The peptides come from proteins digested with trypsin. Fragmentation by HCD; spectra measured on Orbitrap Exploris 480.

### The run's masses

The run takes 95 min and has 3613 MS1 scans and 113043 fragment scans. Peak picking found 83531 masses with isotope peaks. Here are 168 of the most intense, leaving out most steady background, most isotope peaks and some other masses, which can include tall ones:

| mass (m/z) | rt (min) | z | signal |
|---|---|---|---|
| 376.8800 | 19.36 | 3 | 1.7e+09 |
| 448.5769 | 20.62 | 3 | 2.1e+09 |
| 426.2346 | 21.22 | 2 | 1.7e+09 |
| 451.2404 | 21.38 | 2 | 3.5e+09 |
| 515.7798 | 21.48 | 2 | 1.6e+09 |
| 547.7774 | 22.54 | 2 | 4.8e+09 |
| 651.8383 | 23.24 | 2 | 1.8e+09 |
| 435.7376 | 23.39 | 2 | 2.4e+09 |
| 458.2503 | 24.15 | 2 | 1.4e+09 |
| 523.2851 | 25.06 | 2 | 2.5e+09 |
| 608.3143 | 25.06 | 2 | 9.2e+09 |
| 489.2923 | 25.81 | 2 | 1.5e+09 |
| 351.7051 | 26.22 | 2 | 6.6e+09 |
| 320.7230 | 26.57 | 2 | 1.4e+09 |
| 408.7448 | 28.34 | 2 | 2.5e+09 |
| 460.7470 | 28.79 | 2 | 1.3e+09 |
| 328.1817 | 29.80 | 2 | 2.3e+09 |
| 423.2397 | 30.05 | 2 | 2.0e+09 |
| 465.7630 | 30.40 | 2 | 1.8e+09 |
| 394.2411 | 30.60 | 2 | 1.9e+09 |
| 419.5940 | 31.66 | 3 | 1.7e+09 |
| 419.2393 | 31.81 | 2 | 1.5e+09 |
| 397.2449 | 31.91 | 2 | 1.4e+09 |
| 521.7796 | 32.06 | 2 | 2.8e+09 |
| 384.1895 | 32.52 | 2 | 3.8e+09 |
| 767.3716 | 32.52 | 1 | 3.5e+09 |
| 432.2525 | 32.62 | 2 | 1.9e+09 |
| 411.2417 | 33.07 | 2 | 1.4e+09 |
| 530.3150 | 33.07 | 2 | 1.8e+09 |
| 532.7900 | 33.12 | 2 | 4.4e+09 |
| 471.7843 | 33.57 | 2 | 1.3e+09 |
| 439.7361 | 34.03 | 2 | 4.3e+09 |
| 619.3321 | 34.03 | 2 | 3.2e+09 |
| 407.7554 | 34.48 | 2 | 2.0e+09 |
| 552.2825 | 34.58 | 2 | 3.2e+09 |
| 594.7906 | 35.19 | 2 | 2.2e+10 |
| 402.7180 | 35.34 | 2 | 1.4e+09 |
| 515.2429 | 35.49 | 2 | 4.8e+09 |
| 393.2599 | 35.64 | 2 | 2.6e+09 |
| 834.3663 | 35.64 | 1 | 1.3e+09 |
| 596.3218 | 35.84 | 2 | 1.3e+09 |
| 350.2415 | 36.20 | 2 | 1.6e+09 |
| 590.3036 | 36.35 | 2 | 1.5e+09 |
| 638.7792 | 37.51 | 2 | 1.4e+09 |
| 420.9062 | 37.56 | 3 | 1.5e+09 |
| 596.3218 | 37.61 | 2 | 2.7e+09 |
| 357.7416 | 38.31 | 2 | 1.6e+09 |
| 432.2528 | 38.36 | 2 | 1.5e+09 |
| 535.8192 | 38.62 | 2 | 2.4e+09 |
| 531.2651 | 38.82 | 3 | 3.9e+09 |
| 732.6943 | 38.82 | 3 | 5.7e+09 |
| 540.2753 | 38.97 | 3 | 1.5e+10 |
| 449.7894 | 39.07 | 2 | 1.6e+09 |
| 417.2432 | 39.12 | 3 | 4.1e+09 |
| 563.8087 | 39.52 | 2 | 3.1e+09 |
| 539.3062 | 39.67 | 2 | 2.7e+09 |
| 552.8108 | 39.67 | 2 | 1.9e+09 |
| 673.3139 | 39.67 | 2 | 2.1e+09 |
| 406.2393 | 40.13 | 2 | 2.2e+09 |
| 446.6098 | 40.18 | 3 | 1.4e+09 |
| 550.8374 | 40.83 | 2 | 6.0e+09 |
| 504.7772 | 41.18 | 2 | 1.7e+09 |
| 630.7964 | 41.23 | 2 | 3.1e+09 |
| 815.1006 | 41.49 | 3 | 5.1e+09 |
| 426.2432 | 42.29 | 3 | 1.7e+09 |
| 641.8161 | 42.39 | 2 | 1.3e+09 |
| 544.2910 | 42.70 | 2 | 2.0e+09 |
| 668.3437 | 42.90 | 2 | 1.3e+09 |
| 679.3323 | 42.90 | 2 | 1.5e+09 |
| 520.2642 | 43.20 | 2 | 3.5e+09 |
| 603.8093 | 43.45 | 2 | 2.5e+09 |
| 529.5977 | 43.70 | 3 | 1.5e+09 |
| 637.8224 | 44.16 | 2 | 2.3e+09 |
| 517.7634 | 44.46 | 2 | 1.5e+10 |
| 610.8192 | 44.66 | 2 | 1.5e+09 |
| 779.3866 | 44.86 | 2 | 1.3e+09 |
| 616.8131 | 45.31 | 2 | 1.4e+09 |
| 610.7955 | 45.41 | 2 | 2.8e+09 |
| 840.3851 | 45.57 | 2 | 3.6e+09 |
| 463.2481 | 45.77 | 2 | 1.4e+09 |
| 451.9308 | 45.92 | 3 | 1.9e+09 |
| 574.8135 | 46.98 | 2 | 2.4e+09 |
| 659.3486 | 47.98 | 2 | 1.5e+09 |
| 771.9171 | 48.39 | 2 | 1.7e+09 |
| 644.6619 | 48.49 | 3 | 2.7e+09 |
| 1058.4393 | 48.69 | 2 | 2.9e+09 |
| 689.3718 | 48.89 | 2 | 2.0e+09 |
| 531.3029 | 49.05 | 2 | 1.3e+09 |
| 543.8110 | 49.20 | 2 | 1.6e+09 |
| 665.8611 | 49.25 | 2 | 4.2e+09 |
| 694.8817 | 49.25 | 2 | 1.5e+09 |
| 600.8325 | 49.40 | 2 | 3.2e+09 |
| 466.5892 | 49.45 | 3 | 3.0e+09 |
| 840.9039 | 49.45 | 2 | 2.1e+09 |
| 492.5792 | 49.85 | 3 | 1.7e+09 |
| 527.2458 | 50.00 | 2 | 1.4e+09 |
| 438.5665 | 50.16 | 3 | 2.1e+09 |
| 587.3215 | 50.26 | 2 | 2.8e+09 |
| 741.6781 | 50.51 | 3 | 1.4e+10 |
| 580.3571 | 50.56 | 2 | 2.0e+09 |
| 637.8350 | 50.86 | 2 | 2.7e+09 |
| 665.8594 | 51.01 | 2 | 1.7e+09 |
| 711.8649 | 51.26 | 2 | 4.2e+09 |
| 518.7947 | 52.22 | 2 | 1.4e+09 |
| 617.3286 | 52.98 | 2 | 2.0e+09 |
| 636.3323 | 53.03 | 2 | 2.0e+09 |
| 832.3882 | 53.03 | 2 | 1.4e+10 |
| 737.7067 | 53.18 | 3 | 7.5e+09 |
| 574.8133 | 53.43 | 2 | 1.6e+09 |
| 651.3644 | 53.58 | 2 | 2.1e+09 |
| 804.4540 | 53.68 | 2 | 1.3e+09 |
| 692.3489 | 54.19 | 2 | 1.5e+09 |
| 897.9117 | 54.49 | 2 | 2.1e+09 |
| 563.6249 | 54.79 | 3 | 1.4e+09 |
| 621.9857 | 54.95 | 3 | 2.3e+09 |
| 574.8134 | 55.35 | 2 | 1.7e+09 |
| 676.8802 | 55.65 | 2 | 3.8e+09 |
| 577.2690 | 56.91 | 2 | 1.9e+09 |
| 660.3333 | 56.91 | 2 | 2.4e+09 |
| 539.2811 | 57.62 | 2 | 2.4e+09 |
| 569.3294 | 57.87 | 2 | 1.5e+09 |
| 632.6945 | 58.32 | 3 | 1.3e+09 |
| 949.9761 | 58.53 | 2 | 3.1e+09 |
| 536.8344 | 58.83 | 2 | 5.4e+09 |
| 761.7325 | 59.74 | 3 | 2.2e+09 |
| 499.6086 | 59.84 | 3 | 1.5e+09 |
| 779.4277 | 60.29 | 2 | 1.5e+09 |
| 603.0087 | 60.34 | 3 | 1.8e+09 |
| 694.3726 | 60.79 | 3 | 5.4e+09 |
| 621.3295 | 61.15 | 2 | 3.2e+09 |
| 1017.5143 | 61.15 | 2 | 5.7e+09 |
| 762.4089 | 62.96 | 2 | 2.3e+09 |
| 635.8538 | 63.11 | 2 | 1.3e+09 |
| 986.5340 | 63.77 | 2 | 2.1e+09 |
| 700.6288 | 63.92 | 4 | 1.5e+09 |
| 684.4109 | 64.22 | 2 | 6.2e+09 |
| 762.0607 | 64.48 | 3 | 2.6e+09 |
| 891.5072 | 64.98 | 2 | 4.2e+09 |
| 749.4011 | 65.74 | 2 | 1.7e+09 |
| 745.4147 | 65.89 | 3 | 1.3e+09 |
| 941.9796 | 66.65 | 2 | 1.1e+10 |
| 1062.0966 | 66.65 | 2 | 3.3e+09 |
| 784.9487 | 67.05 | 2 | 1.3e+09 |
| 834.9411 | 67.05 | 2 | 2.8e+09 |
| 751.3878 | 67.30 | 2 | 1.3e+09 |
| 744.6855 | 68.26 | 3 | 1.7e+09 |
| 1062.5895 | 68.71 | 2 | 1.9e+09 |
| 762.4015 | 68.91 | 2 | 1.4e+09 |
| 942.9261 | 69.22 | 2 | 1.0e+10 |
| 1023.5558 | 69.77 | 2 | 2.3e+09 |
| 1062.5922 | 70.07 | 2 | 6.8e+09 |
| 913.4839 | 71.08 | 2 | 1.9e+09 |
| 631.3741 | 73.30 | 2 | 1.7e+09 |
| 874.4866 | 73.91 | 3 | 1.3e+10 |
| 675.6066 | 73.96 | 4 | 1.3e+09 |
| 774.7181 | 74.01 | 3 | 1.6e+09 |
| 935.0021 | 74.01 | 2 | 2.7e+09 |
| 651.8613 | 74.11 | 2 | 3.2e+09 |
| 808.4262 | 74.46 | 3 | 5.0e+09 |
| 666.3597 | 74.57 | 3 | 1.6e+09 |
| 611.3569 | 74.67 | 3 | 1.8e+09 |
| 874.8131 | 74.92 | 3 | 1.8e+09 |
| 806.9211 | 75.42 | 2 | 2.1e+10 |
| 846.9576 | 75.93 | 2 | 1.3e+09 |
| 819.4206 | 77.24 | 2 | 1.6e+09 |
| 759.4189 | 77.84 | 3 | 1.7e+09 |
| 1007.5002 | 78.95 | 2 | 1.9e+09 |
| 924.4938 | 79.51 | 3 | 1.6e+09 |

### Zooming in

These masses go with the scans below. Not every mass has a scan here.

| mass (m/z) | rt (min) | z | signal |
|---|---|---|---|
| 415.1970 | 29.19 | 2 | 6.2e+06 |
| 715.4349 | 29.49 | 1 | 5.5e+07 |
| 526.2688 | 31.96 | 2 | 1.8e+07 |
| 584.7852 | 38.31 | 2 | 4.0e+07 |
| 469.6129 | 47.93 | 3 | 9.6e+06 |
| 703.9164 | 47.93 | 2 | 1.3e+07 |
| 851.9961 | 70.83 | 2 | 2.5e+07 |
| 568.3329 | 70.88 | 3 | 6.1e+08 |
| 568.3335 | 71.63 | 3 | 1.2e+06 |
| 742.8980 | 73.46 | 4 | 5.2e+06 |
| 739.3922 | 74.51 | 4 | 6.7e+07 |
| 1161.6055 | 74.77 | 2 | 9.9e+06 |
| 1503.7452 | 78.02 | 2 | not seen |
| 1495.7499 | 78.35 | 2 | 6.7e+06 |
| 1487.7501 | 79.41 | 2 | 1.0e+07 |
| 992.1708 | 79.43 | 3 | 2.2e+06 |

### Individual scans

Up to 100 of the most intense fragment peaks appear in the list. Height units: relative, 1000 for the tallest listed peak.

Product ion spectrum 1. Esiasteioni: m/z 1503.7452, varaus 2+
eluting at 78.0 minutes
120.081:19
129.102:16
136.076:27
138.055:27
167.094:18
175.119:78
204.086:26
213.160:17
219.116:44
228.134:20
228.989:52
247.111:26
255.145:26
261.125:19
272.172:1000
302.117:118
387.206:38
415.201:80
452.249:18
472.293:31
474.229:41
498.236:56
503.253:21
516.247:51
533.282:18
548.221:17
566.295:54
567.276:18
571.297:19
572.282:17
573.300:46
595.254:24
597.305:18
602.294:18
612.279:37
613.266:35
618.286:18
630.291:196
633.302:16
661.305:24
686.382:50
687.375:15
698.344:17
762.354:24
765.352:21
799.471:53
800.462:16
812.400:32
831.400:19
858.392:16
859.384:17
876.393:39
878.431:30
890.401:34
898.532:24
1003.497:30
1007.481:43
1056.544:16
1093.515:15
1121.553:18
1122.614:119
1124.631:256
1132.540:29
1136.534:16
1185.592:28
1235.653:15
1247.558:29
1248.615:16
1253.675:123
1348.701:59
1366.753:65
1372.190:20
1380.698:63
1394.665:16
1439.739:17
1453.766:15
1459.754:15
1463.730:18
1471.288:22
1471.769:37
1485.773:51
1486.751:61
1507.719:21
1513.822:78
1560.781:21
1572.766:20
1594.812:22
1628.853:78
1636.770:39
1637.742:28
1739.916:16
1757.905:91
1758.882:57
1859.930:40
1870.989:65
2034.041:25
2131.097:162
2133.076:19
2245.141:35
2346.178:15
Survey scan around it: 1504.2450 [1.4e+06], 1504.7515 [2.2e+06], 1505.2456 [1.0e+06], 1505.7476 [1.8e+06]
What each peak is:
mz,ion
120.081,Imm-F
136.076,Imm-Y
175.119,y1
213.160,internal-VL
219.116,a2
247.111,b2
255.145,y2-NH3
261.125,internal-M(ox)L
272.172,y2
302.117,internal-PGM(ox)
415.201,internal-PGM(ox)L
474.229,y4
503.253,internal-PYLE
516.247,internal-PGM(ox)LT
548.221,b5
573.300,y5
597.305,b6-CH4SO
630.291,internal-PGM(ox)LTN
661.305,b6
686.382,y6
762.354,b7
799.471,y7
812.400,b8-CH4SO
858.392,b8-H2O
876.393,b8
898.532,y8
1124.631,y10
1185.592,b11-CH4SO
1235.653,y11-H2O
1253.675,y11
1348.701,y24-CH4SO 2+
1366.753,y12
1372.190,y24-NH3 2+
1380.698,y24 2+
1513.822,y13
1628.853,y14
1757.905,y15
1870.989,y16
2034.041,y17
2131.097,y18
2245.141,y19
2346.178,y20
Suggested sequence: M(ox)VPGM(ox)LTNPYLEDFIEPEVLLVSDPR
Est. probability: 0.99

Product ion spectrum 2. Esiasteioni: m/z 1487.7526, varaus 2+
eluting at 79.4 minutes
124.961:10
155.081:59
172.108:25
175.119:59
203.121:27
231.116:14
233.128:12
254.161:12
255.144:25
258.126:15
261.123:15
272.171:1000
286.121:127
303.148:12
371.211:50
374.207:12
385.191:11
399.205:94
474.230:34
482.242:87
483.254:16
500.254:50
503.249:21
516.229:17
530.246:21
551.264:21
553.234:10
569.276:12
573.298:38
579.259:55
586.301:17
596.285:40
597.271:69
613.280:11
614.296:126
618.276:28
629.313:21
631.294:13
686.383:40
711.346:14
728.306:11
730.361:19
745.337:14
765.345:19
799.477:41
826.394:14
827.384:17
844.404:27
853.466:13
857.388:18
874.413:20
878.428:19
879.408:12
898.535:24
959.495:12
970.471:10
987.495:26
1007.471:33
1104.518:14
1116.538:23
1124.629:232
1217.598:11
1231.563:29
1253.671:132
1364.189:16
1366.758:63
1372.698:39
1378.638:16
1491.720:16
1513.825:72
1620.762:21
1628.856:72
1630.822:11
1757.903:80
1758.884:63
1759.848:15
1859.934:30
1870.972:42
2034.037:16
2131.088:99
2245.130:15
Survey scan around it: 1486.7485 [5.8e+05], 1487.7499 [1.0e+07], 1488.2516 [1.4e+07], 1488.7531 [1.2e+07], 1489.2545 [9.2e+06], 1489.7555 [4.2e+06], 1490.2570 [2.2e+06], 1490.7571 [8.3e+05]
Compared with scan 1, this peptide measures about 31.99 Da lighter. Shared peaks include scan 1's y12, y13, y14, y15, y16, y17, y18 and y19. Moved by the same mass: that scan's b5 to 516.229, b6 to 629.313, b7 to 730.361, b8 to 844.404.
What each peak is:
mz,ion
155.081,internal-PG
175.119,y1
203.121,a2
231.116,b2
233.128,internal-PY-CO
254.161,y2-H2O
255.144,y2-NH3
261.123,internal-PY
272.171,y2
286.121,internal-PGM
374.207,internal-PYL
385.191,b4
399.205,internal-PGML
474.230,y4
500.254,internal-PGMLT
503.249,internal-PYLE
516.229,b5
573.298,y5
614.296,internal-PGMLTN
618.276,internal-PYLED
629.313,b6
686.383,y6
730.361,b7
765.345,internal-PYLEDF
826.394,b8-H2O
827.384,b8-NH3
844.404,b8
898.535,y8
1104.518,b10
1124.629,y10
1217.598,b11
1253.671,y11
1364.189,y24-NH3 2+
1366.758,y12
1372.698,y24 2+
1513.825,y13
1628.856,y14
1757.903,y15
1870.972,y16
2034.037,y17
2131.088,y18
2245.130,y19
Suggested sequence: MVPGMLTNPYLEDFIEPEVLLVSDPR
Est. probability: 0.99

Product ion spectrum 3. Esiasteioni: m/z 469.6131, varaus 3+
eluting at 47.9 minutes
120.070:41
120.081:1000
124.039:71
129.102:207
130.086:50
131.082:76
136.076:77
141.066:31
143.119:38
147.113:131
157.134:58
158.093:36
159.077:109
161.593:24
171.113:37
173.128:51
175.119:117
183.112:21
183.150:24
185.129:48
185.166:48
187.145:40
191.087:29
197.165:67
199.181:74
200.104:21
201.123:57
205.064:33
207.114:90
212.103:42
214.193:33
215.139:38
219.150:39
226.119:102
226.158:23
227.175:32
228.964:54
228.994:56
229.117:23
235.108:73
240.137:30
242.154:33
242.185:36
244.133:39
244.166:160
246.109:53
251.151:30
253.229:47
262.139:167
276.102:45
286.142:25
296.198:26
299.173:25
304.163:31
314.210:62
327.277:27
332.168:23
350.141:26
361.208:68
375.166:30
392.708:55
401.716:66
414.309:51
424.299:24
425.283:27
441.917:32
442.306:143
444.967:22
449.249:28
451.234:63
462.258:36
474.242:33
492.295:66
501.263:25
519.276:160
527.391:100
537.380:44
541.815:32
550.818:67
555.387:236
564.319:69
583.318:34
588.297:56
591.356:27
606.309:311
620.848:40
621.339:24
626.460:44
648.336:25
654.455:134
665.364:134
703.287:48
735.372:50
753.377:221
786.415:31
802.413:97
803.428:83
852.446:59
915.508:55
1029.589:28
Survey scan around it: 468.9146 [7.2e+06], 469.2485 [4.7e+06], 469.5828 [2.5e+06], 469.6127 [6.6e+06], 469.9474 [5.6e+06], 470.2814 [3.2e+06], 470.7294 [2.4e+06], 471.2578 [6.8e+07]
What each peak is:
mz,ion
120.081,Imm-F
129.102,y1-H2O
130.086,y1-NH3
131.082,internal-GT-CO
141.066,internal-GT-H2O
147.113,y1
159.077,internal-GT
173.128,internal-LS-CO
183.112,internal-LS-H2O
199.181,internal-II-CO
201.123,internal-LS
207.114,internal-FS-CO
214.193,a2
227.175,internal-II
235.108,internal-FS
242.185,b2
244.133,y2-H2O
246.109,internal-SGT
262.139,y2
296.198,internal-LSI-H2O
314.210,internal-LSI
361.208,y3
414.309,a4
442.306,b4
462.258,y4
501.263,y5-H2O
519.276,y5
527.391,a5
537.380,b5-H2O
555.387,b5
588.297,y6-H2O
606.309,y6
626.460,a6
654.455,b6
735.372,y7-H2O
753.377,y7
852.446,y8
1029.589,b10-NH3
Suggested sequence: KLSIIVFSGTVDK
Est. probability: 0.99

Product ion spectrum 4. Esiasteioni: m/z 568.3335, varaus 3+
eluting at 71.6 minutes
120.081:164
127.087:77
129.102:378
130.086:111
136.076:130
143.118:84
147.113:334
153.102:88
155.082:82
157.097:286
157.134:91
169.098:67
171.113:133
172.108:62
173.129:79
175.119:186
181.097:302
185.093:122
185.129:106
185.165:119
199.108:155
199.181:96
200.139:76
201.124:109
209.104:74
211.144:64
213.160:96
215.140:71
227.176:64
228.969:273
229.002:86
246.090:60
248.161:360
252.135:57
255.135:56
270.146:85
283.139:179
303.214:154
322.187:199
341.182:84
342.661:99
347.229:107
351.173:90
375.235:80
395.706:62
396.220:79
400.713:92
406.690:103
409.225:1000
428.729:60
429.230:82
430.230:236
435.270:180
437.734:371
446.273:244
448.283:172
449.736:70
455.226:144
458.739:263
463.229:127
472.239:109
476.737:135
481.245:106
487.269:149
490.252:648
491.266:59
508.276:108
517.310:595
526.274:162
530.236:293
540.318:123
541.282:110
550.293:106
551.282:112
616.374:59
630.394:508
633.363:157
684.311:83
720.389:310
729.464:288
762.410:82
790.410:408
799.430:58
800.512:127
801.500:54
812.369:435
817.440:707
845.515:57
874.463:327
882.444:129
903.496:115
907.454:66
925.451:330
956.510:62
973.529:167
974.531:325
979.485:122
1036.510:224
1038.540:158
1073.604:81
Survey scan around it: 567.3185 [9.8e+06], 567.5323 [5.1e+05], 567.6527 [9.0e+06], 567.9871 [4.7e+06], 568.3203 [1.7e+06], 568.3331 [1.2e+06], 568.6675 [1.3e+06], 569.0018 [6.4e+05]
What each peak is:
mz,ion
175.119,y1
209.104,b2
322.187,b3
375.235,y3
395.706,b7 2+
435.270,b4
446.273,y4
517.310,y5
630.394,y6
729.464,y7
790.410,b7
903.496,b8
974.531,b9
1073.604,b10
Suggested sequence: AHILPEELAVIAASIR
Est. probability: 0.99

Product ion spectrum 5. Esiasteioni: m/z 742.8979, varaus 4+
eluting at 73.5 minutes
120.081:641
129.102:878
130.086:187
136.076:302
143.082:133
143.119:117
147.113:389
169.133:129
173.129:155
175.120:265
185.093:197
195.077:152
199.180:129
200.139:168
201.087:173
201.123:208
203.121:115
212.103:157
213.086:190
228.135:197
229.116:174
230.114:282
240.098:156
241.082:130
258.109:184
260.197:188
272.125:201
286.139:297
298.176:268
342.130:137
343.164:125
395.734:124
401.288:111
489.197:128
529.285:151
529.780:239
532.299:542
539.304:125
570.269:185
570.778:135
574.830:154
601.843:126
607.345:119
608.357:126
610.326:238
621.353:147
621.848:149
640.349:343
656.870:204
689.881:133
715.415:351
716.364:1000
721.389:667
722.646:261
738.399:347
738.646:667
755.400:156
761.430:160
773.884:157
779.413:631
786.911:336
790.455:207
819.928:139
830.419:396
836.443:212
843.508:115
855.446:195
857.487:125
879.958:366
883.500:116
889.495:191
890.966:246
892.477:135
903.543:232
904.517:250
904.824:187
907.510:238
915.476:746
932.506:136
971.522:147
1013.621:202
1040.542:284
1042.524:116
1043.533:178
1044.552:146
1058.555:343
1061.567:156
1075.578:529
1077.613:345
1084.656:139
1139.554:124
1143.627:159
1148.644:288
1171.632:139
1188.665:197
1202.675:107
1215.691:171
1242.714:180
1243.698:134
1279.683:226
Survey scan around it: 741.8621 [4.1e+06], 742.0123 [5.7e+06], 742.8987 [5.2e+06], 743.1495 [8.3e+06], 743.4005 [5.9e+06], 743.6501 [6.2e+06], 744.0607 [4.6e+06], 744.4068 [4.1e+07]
What each peak is:
mz,ion
120.081,Imm-F
129.102,y1-H2O
130.086,y1-NH3
147.113,y1
230.114,a2
240.098,b2-H2O
241.082,b2-NH3
258.109,b2
260.197,y2
272.125,internal-AAE
342.130,b3-NH3
489.197,b4-NH3
529.285,b9-H2O 2+
529.780,b9-NH3 2+
574.830,y10 2+
621.353,b11-H2O 2+
621.848,b11-NH3 2+
640.349,y11 2+
656.870,b12-H2O 2+
689.881,y12 2+
721.389,b13-H2O 2+
738.399,p-H2O 4+
738.646,p-NH3 4+
755.400,y13 2+
786.911,b14-H2O 2+
819.928,y14 2+
836.443,b15-H2O 2+
855.446,y15 2+
890.966,y16 2+
1058.555,b9-NH3
1075.578,b9
1148.644,y10
1171.632,b10-NH3
1188.665,b10
1279.683,y11
Suggested sequence: QETFVK(me)INTIAAEMVMSGIKPMFQLK
Est. probability: 0.35

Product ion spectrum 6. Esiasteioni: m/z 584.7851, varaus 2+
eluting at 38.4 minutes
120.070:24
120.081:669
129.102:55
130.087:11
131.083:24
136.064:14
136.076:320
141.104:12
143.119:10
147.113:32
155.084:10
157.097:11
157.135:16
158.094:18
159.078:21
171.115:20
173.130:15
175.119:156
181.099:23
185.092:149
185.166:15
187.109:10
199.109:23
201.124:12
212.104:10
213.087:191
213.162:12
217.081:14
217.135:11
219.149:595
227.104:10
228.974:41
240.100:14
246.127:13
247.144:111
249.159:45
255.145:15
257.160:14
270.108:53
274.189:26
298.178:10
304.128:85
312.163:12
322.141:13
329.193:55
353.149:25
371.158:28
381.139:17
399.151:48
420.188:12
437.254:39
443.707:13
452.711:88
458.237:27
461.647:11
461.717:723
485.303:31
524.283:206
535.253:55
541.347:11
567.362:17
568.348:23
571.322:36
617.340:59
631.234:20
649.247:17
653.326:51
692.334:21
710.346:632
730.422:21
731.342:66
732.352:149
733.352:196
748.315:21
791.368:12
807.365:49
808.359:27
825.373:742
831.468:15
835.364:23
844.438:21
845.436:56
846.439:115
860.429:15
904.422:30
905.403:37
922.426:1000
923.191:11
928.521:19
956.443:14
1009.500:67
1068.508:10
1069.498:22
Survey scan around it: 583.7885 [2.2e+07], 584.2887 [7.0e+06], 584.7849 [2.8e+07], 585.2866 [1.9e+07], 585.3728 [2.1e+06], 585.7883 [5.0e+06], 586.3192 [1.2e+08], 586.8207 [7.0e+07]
What each peak is:
mz,ion
120.081,Imm-F
136.076,Imm-Y
158.094,y1-NH3
175.119,y1
185.092,internal-PD-CO
213.087,internal-PD
217.081,internal-ES
219.149,a2
247.144,b2
257.160,y2-NH3
270.108,internal-PDG
274.189,y2
399.151,internal-PDGE
437.254,y3
452.711,y8-H2O 2+
461.717,y8 2+
524.283,y4
535.253,y9 2+
649.247,internal-PDGESY
653.326,y5
692.334,y6-H2O
710.346,y6
807.365,y7-H2O
825.373,y7
904.422,y8-H2O
905.403,y8-NH3
922.426,y8
1069.498,y9
Suggested sequence: VFPDGESYVR
Est. probability: 0.99
Apparently also in the isolation window: GTYIC(cam)IEGPR, charge 2, m/z 583.29; its peaks: b2 159.078, b3 322.141, y3 329.193, y4 458.237, y5 571.322, y7 844.438

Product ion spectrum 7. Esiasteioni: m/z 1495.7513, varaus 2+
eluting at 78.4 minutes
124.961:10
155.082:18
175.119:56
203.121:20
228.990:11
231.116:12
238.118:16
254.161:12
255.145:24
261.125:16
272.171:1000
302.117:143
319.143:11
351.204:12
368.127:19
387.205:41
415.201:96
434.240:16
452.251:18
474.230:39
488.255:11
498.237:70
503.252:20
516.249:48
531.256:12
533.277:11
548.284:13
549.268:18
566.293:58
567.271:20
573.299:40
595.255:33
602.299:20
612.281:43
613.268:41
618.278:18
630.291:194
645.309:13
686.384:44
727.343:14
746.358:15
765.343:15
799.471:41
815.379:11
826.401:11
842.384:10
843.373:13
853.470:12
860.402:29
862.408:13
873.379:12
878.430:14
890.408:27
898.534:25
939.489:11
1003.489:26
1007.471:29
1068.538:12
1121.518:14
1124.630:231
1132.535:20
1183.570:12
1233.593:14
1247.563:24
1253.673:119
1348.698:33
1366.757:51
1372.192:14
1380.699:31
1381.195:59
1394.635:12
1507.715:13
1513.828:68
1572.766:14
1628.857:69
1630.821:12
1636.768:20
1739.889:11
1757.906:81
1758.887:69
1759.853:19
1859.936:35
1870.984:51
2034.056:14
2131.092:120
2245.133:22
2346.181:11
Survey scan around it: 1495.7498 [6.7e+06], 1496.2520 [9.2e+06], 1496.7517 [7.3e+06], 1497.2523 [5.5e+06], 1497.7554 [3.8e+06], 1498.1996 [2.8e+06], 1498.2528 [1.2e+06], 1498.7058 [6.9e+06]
Against scan 1, this peptide measures about 15.99 Da lighter. Shared peaks include that scan's y14, y15, y16, y17, y18, y19, y20 and y24 2+. Shifted by that mass: scan 1's b2 to 231.116, b6 to 645.309, b7 to 746.358, b8 to 860.402.
What each peak is:
mz,ion
155.082,internal-PG
175.119,y1
203.121,a2
231.116,b2
254.161,y2-H2O
255.145,y2-NH3
261.125,internal-M(ox)L
272.171,y2
302.117,internal-PGM(ox)
415.201,internal-PGM(ox)L
474.230,y4
503.252,internal-PYLE
516.249,internal-PGM(ox)LT
573.299,y5
618.278,internal-PYLED
630.291,internal-PGM(ox)LTN
645.309,b6
686.384,y6
746.358,b7
765.343,internal-PYLEDF
799.471,y7
842.384,b8-H2O
843.373,b8-NH3
860.402,b8
898.534,y8
1124.630,y10
1233.593,b11
1253.673,y11
1348.698,y24-CH4SO 2+
1366.757,y12
1372.192,y24-NH3 2+
1380.699,y24 2+
1381.195,y24 2+ 13C
1513.828,y13
1628.857,y14
1739.889,y15-H2O
1757.906,y15
1870.984,y16
2034.056,y17
2131.092,y18
2245.133,y19
2346.181,y20
Suggested sequence: MVPGM(ox)LTNPYLEDFIEPEVLLVSDPR
Est. probability: 0.98

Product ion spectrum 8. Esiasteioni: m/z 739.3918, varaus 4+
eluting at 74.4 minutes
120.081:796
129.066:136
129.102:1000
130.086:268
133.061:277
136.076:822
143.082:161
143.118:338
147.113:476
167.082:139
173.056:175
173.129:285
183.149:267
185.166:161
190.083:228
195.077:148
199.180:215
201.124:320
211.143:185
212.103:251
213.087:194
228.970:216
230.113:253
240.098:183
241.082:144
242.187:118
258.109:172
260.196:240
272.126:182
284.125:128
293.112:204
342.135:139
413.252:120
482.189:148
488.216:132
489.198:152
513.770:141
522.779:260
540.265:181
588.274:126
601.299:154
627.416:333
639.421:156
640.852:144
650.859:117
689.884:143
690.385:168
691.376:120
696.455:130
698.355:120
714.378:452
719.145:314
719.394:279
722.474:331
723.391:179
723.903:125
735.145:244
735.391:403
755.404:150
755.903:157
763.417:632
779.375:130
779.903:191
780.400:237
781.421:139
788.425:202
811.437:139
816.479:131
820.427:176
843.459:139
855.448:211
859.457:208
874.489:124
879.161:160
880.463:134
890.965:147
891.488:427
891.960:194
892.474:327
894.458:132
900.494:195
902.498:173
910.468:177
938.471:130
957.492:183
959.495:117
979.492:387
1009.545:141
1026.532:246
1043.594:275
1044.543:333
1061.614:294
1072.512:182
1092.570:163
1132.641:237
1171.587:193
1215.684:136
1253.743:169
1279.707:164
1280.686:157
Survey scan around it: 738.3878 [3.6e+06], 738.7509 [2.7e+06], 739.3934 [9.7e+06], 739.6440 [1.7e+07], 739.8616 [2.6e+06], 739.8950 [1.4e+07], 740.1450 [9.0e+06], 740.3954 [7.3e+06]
What each peak is:
mz,ion
120.081,Imm-F
129.102,y1-H2O
130.086,y1-NH3
147.113,y1
230.113,a2
240.098,b2-H2O
241.082,b2-NH3
242.187,y2-H2O
258.109,b2
260.196,y2
272.126,internal-AAE
342.135,b3-NH3
488.216,b4-H2O
489.198,b4-NH3
522.779,b9-NH3 2+
588.274,b5-NH3
689.884,y12 2+
690.385,y12 2+ 13C
714.378,b13-H2O 2+
723.391,b13 2+
735.145,p-NH3 4+
735.391,p-NH3 4+ 13C
755.404,y13 2+
755.903,y13 2+ 13C
763.417,y6
779.903,b14-H2O 2+
780.400,b14-NH3 2+
855.448,y15 2+
874.489,y7-NH3
890.965,y16 2+
938.471,b17-H2O 2+
1044.543,b9-NH3
1061.614,y9
1279.707,y11
Suggested sequence: QETFVKINTIAAEMVMSGIKPMFQLK
Est. probability: 0.90

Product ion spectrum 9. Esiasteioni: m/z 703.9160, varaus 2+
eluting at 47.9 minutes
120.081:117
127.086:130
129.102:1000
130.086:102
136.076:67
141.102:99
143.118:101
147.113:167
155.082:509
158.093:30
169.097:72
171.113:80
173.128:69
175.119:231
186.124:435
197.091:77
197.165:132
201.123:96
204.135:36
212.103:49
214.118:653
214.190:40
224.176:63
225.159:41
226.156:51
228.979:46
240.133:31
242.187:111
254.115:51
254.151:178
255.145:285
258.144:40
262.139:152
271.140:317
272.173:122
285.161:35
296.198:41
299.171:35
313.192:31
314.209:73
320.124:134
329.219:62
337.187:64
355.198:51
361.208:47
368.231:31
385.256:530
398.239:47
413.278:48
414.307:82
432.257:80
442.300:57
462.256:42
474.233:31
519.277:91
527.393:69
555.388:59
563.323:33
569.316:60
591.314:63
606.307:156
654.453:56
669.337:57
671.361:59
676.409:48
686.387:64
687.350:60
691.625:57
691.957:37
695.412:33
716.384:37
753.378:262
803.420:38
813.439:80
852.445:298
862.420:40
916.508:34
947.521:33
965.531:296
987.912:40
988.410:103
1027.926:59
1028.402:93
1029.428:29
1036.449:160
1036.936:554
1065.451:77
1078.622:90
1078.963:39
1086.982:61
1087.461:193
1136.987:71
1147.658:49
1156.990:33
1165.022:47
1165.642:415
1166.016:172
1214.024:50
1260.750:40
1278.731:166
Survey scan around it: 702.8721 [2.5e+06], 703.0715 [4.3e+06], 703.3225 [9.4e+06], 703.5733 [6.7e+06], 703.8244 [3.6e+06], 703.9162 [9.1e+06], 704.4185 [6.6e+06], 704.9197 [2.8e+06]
Same neutral mass as scan 3, at another charge and at about the same time. Shared peaks include scan 3's y1, y2, y3, y4, y5, y6, y7 and y8.
What each peak is:
mz,ion
120.081,Imm-F
129.102,y1-H2O
130.086,y1-NH3
147.113,y1
214.190,a2
224.176,b2-H2O
225.159,b2-NH3
240.133,internal-GTV-H2O
242.187,b2
258.144,internal-GTV
262.139,y2
296.198,internal-LSI-H2O
314.209,internal-LSI
329.219,b3
361.208,y3
413.278,internal-SIIV
414.307,a4
442.300,b4
462.256,y4
519.277,y5
527.393,a5
555.388,b5
606.307,y6
654.453,b6
753.378,y7
852.445,y8
947.521,y9-H2O
965.531,y9
1078.622,y10
1165.642,y11
1278.731,y12
Suggested sequence: KLSIIVFSGTVDK
Est. probability: 0.99

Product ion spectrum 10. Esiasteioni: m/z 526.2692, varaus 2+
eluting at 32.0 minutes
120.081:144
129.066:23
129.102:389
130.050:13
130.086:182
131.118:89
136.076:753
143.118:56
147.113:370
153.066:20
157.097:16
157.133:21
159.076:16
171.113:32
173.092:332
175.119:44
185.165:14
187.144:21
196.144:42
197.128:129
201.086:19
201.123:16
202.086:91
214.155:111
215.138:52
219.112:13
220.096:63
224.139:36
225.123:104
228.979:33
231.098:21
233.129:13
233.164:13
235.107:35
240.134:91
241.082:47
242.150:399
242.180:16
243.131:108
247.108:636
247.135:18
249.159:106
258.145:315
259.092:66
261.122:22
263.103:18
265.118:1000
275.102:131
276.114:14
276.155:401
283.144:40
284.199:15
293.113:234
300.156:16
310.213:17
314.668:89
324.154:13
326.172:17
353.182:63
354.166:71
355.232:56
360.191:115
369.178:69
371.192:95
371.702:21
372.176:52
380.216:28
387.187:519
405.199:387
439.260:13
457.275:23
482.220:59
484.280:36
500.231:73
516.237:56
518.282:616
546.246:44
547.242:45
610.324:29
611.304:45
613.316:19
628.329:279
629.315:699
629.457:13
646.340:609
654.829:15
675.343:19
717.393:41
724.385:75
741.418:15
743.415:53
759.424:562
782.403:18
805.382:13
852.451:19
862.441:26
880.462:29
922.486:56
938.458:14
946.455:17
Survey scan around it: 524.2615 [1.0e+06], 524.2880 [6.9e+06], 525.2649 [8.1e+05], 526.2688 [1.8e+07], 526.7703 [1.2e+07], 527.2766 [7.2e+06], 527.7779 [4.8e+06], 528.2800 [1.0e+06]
What each peak is:
mz,ion
129.102,y1-H2O
130.086,y1-NH3
136.076,Imm-Y
147.113,y1
214.155,internal-IQ-CO
215.138,internal-IE-CO
225.123,internal-IE-H2O
231.098,internal-EE-CO
241.082,internal-EE-H2O
242.150,internal-IQ
243.131,internal-IE
258.145,y2-H2O
259.092,internal-EE
265.118,a2
275.102,b2-H2O
276.155,y2
293.113,b2
314.668,y5-H2O 2+
353.182,internal-QIE-H2O
354.166,internal-IEE-H2O
355.232,internal-IQI
371.192,internal-QIE
371.702,y6-NH3 2+
372.176,internal-IEE
380.216,y6 2+
387.187,y3-H2O
405.199,y3
484.280,internal-IQIE
500.231,internal-QIEE
518.282,y4
628.329,y5-H2O
629.315,y5-NH3
646.340,y5
741.418,y6-H2O
759.424,y6
922.486,y7
Suggested sequence: EYIQIEEK
Est. probability: 0.99

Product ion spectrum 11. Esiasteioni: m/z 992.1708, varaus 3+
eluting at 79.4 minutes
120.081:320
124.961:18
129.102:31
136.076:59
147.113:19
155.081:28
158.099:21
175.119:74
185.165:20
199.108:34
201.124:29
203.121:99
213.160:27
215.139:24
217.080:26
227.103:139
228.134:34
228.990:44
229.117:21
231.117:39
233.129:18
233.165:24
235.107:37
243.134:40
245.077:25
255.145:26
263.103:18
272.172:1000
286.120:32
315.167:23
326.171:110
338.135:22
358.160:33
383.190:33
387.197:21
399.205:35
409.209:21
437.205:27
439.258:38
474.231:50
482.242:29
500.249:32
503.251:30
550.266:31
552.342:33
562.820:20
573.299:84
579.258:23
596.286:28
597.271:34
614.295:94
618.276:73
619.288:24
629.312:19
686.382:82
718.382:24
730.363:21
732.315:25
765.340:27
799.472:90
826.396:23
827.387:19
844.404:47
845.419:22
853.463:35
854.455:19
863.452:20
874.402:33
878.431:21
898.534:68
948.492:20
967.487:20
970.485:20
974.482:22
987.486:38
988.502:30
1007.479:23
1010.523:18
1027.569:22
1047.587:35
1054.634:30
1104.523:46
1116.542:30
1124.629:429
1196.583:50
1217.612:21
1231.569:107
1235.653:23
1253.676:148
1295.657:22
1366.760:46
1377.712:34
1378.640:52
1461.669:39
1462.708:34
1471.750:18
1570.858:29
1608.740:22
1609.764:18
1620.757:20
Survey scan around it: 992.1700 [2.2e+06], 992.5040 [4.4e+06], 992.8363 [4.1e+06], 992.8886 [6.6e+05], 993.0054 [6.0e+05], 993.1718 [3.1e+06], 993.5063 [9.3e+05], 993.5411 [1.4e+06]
Same neutral mass as scan 2, at another charge and at about the same time. Shared peaks include that scan's y2, y4, y5, y6, y8, y10, y11 and y12.
What each peak is:
mz,ion
120.081,Imm-F
136.076,Imm-Y
155.081,internal-PG
175.119,y1
185.165,internal-VL-CO
199.108,internal-EP-CO
201.124,internal-EV-CO
203.121,a2
213.160,internal-VL
215.139,internal-LT
217.080,internal-ED-CO
227.103,internal-EP
229.117,internal-EV
231.117,b2
235.107,internal-DF-CO
243.134,internal-LE
245.077,internal-ED
255.145,y2-NH3
263.103,internal-DF
272.172,y2
286.120,internal-PGM
326.171,internal-PEV
358.160,internal-LED
387.197,y3
399.205,internal-PGML
439.258,internal-PEVL
474.231,y4
503.251,internal-PYLE
552.342,internal-PEVLL
562.820,y10 2+
573.299,y5
614.295,internal-PGMLTN
618.276,internal-PYLED
629.312,b6
686.382,y6
730.363,b7
765.340,internal-PYLEDF
799.472,y7
826.396,b8-H2O
827.387,b8-NH3
844.404,b8
898.534,y8
948.492,y25 3+
1027.569,y9
1104.523,b10
1124.629,y10
1217.612,b11
1235.653,y11-H2O
1253.676,y11
1295.657,y22 2+
1366.760,y12
1461.669,b13
1608.740,b14
Suggested sequence: MVPGMLTNPYLEDFIEPEVLLVSDPR
Est. probability: 0.99

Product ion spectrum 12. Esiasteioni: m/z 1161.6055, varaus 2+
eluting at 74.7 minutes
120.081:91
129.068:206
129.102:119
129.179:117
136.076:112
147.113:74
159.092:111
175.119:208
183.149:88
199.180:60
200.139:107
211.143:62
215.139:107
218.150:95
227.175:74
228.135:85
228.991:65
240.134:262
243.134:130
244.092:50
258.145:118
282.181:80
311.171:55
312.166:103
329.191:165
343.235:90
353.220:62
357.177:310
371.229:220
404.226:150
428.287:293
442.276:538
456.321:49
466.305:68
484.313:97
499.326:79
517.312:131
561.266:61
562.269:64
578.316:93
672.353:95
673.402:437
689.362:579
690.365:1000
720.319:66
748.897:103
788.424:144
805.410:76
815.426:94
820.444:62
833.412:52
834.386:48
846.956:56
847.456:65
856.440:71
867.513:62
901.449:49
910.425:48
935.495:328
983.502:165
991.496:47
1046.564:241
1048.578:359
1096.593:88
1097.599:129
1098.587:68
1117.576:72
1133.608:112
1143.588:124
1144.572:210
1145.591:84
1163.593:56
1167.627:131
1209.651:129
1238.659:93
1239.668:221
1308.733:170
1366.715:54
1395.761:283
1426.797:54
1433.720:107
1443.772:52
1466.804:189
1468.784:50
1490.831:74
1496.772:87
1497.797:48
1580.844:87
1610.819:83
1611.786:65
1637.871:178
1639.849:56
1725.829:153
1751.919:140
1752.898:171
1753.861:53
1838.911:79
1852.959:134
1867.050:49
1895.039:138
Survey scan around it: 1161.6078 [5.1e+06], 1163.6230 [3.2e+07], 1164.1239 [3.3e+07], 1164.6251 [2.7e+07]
What each peak is:
mz,ion
120.081,Imm-F
175.119,y1
215.139,a2
243.134,b2
357.177,b3
371.229,internal-GVIT
404.226,y3
517.312,y4
673.402,y6
788.424,y7
910.425,b9-NH3
935.495,y8
1048.578,y9
1308.733,y11
1395.761,y12
1466.804,y13
1580.844,y14
1637.871,y15
1751.919,y16
1852.959,y17
Suggested sequence: LENLTNGNASFIIFDGVITQR
Est. probability: 0.99

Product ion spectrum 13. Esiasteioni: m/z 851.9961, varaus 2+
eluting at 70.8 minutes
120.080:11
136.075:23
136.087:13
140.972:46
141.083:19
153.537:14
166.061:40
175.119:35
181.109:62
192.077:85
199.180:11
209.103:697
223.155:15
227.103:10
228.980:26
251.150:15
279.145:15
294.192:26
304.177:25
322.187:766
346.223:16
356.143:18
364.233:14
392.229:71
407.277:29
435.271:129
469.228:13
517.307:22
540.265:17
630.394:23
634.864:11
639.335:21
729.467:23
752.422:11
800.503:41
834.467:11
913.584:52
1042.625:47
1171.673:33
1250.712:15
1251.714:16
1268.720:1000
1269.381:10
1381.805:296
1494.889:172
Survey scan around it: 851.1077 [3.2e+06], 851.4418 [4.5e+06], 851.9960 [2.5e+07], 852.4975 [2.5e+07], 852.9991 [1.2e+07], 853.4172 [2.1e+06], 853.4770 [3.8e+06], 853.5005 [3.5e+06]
Same neutral mass as scan 4, in a different charge state. Recurring here: scan 4's b2, b3, b4, y1, y5, y6 and y7.
What each peak is:
mz,ion
175.119,y1
181.109,a2
209.103,b2
223.155,internal-HI-CO
227.103,internal-PE
251.150,internal-HI
294.192,a3
304.177,b3-H2O
322.187,b3
356.143,internal-PEE
364.233,internal-HIL
407.277,a4
435.271,b4
469.228,internal-LPEE
517.307,y5
540.265,internal-PEELA
630.394,y6
634.864,y12 2+
639.335,internal-PEELAV
729.467,y7
800.503,y8
913.584,y9
1042.625,y10
1171.673,y11
1250.712,y12-H2O
1251.714,y12-H2O 13C
1268.720,y12
1381.805,y13
1494.889,y14
Suggested sequence: AHILPEELAVIAASIR
Est. probability: 0.99

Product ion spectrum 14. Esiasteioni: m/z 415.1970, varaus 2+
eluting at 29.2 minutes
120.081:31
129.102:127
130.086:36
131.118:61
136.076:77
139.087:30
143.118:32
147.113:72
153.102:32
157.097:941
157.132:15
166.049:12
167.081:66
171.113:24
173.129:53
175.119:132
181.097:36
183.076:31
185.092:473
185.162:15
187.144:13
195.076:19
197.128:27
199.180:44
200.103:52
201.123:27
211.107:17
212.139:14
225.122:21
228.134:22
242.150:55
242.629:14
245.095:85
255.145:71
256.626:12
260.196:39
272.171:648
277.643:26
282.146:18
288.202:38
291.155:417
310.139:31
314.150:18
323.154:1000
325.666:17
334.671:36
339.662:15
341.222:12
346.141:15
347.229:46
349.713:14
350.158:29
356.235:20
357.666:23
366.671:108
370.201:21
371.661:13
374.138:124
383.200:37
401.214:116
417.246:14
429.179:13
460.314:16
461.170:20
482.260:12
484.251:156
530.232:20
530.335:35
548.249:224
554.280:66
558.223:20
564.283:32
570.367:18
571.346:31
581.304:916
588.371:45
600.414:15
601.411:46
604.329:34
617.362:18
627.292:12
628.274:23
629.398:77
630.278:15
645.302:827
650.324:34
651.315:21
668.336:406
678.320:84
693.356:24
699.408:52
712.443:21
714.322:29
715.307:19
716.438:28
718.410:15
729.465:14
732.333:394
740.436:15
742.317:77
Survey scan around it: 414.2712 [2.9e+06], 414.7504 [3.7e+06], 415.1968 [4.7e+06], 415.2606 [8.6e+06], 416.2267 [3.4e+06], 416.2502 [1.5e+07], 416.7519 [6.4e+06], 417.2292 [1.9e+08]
What each peak is:
mz,ion
157.097,a2
167.081,b2-H2O
175.119,y1
185.092,b2
245.095,internal-PM(ox)
255.145,y2-NH3
272.171,y2
282.146,b3
291.155,y5-CH4SO 2+
314.150,y5-H2O 2+
323.154,y5 2+
334.671,y6-CH4SO 2+
357.666,y6-H2O 2+
366.671,y6 2+
374.138,internal-PM(ox)E
383.200,y3-H2O
401.214,y3
429.179,b4
461.170,internal-SPM(ox)E
484.251,y4-CH4SO
548.249,y4
558.223,b5
581.304,y5-CH4SO
627.292,y5-H2O
628.274,y5-NH3
645.302,y5
668.336,y6-CH4SO
714.322,y6-H2O
715.307,y6-NH3
732.333,y6
Suggested sequence: PSPM(ox)EPR
Est. probability: 0.99

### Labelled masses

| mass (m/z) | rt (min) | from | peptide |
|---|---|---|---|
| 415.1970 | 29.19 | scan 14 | PSPM(ox)EPR |
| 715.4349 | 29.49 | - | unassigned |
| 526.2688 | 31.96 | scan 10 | EYIQIEEK |
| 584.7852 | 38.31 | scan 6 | VFPDGESYVR |
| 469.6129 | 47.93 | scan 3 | KLSIIVFSGTVDK |
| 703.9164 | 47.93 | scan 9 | KLSIIVFSGTVDK |
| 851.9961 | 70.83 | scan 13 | AHILPEELAVIAASIR |
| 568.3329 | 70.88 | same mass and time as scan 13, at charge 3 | AHILPEELAVIAASIR |
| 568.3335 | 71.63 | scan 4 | AHILPEELAVIAASIR |
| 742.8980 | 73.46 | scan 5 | QETFVK(me)INTIAAEMVMSGIKPMFQLK (only a guess) |
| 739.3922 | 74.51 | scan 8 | QETFVKINTIAAEMVMSGIKPMFQLK |
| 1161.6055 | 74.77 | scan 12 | LENLTNGNASFIIFDGVITQR |
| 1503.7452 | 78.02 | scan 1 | M(ox)VPGM(ox)LTNPYLEDFIEPEVLLVSDPR |
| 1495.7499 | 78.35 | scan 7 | MVPGM(ox)LTNPYLEDFIEPEVLLVSDPR |
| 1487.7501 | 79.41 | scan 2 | MVPGMLTNPYLEDFIEPEVLLVSDPR |
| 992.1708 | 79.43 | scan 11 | MVPGMLTNPYLEDFIEPEVLLVSDPR |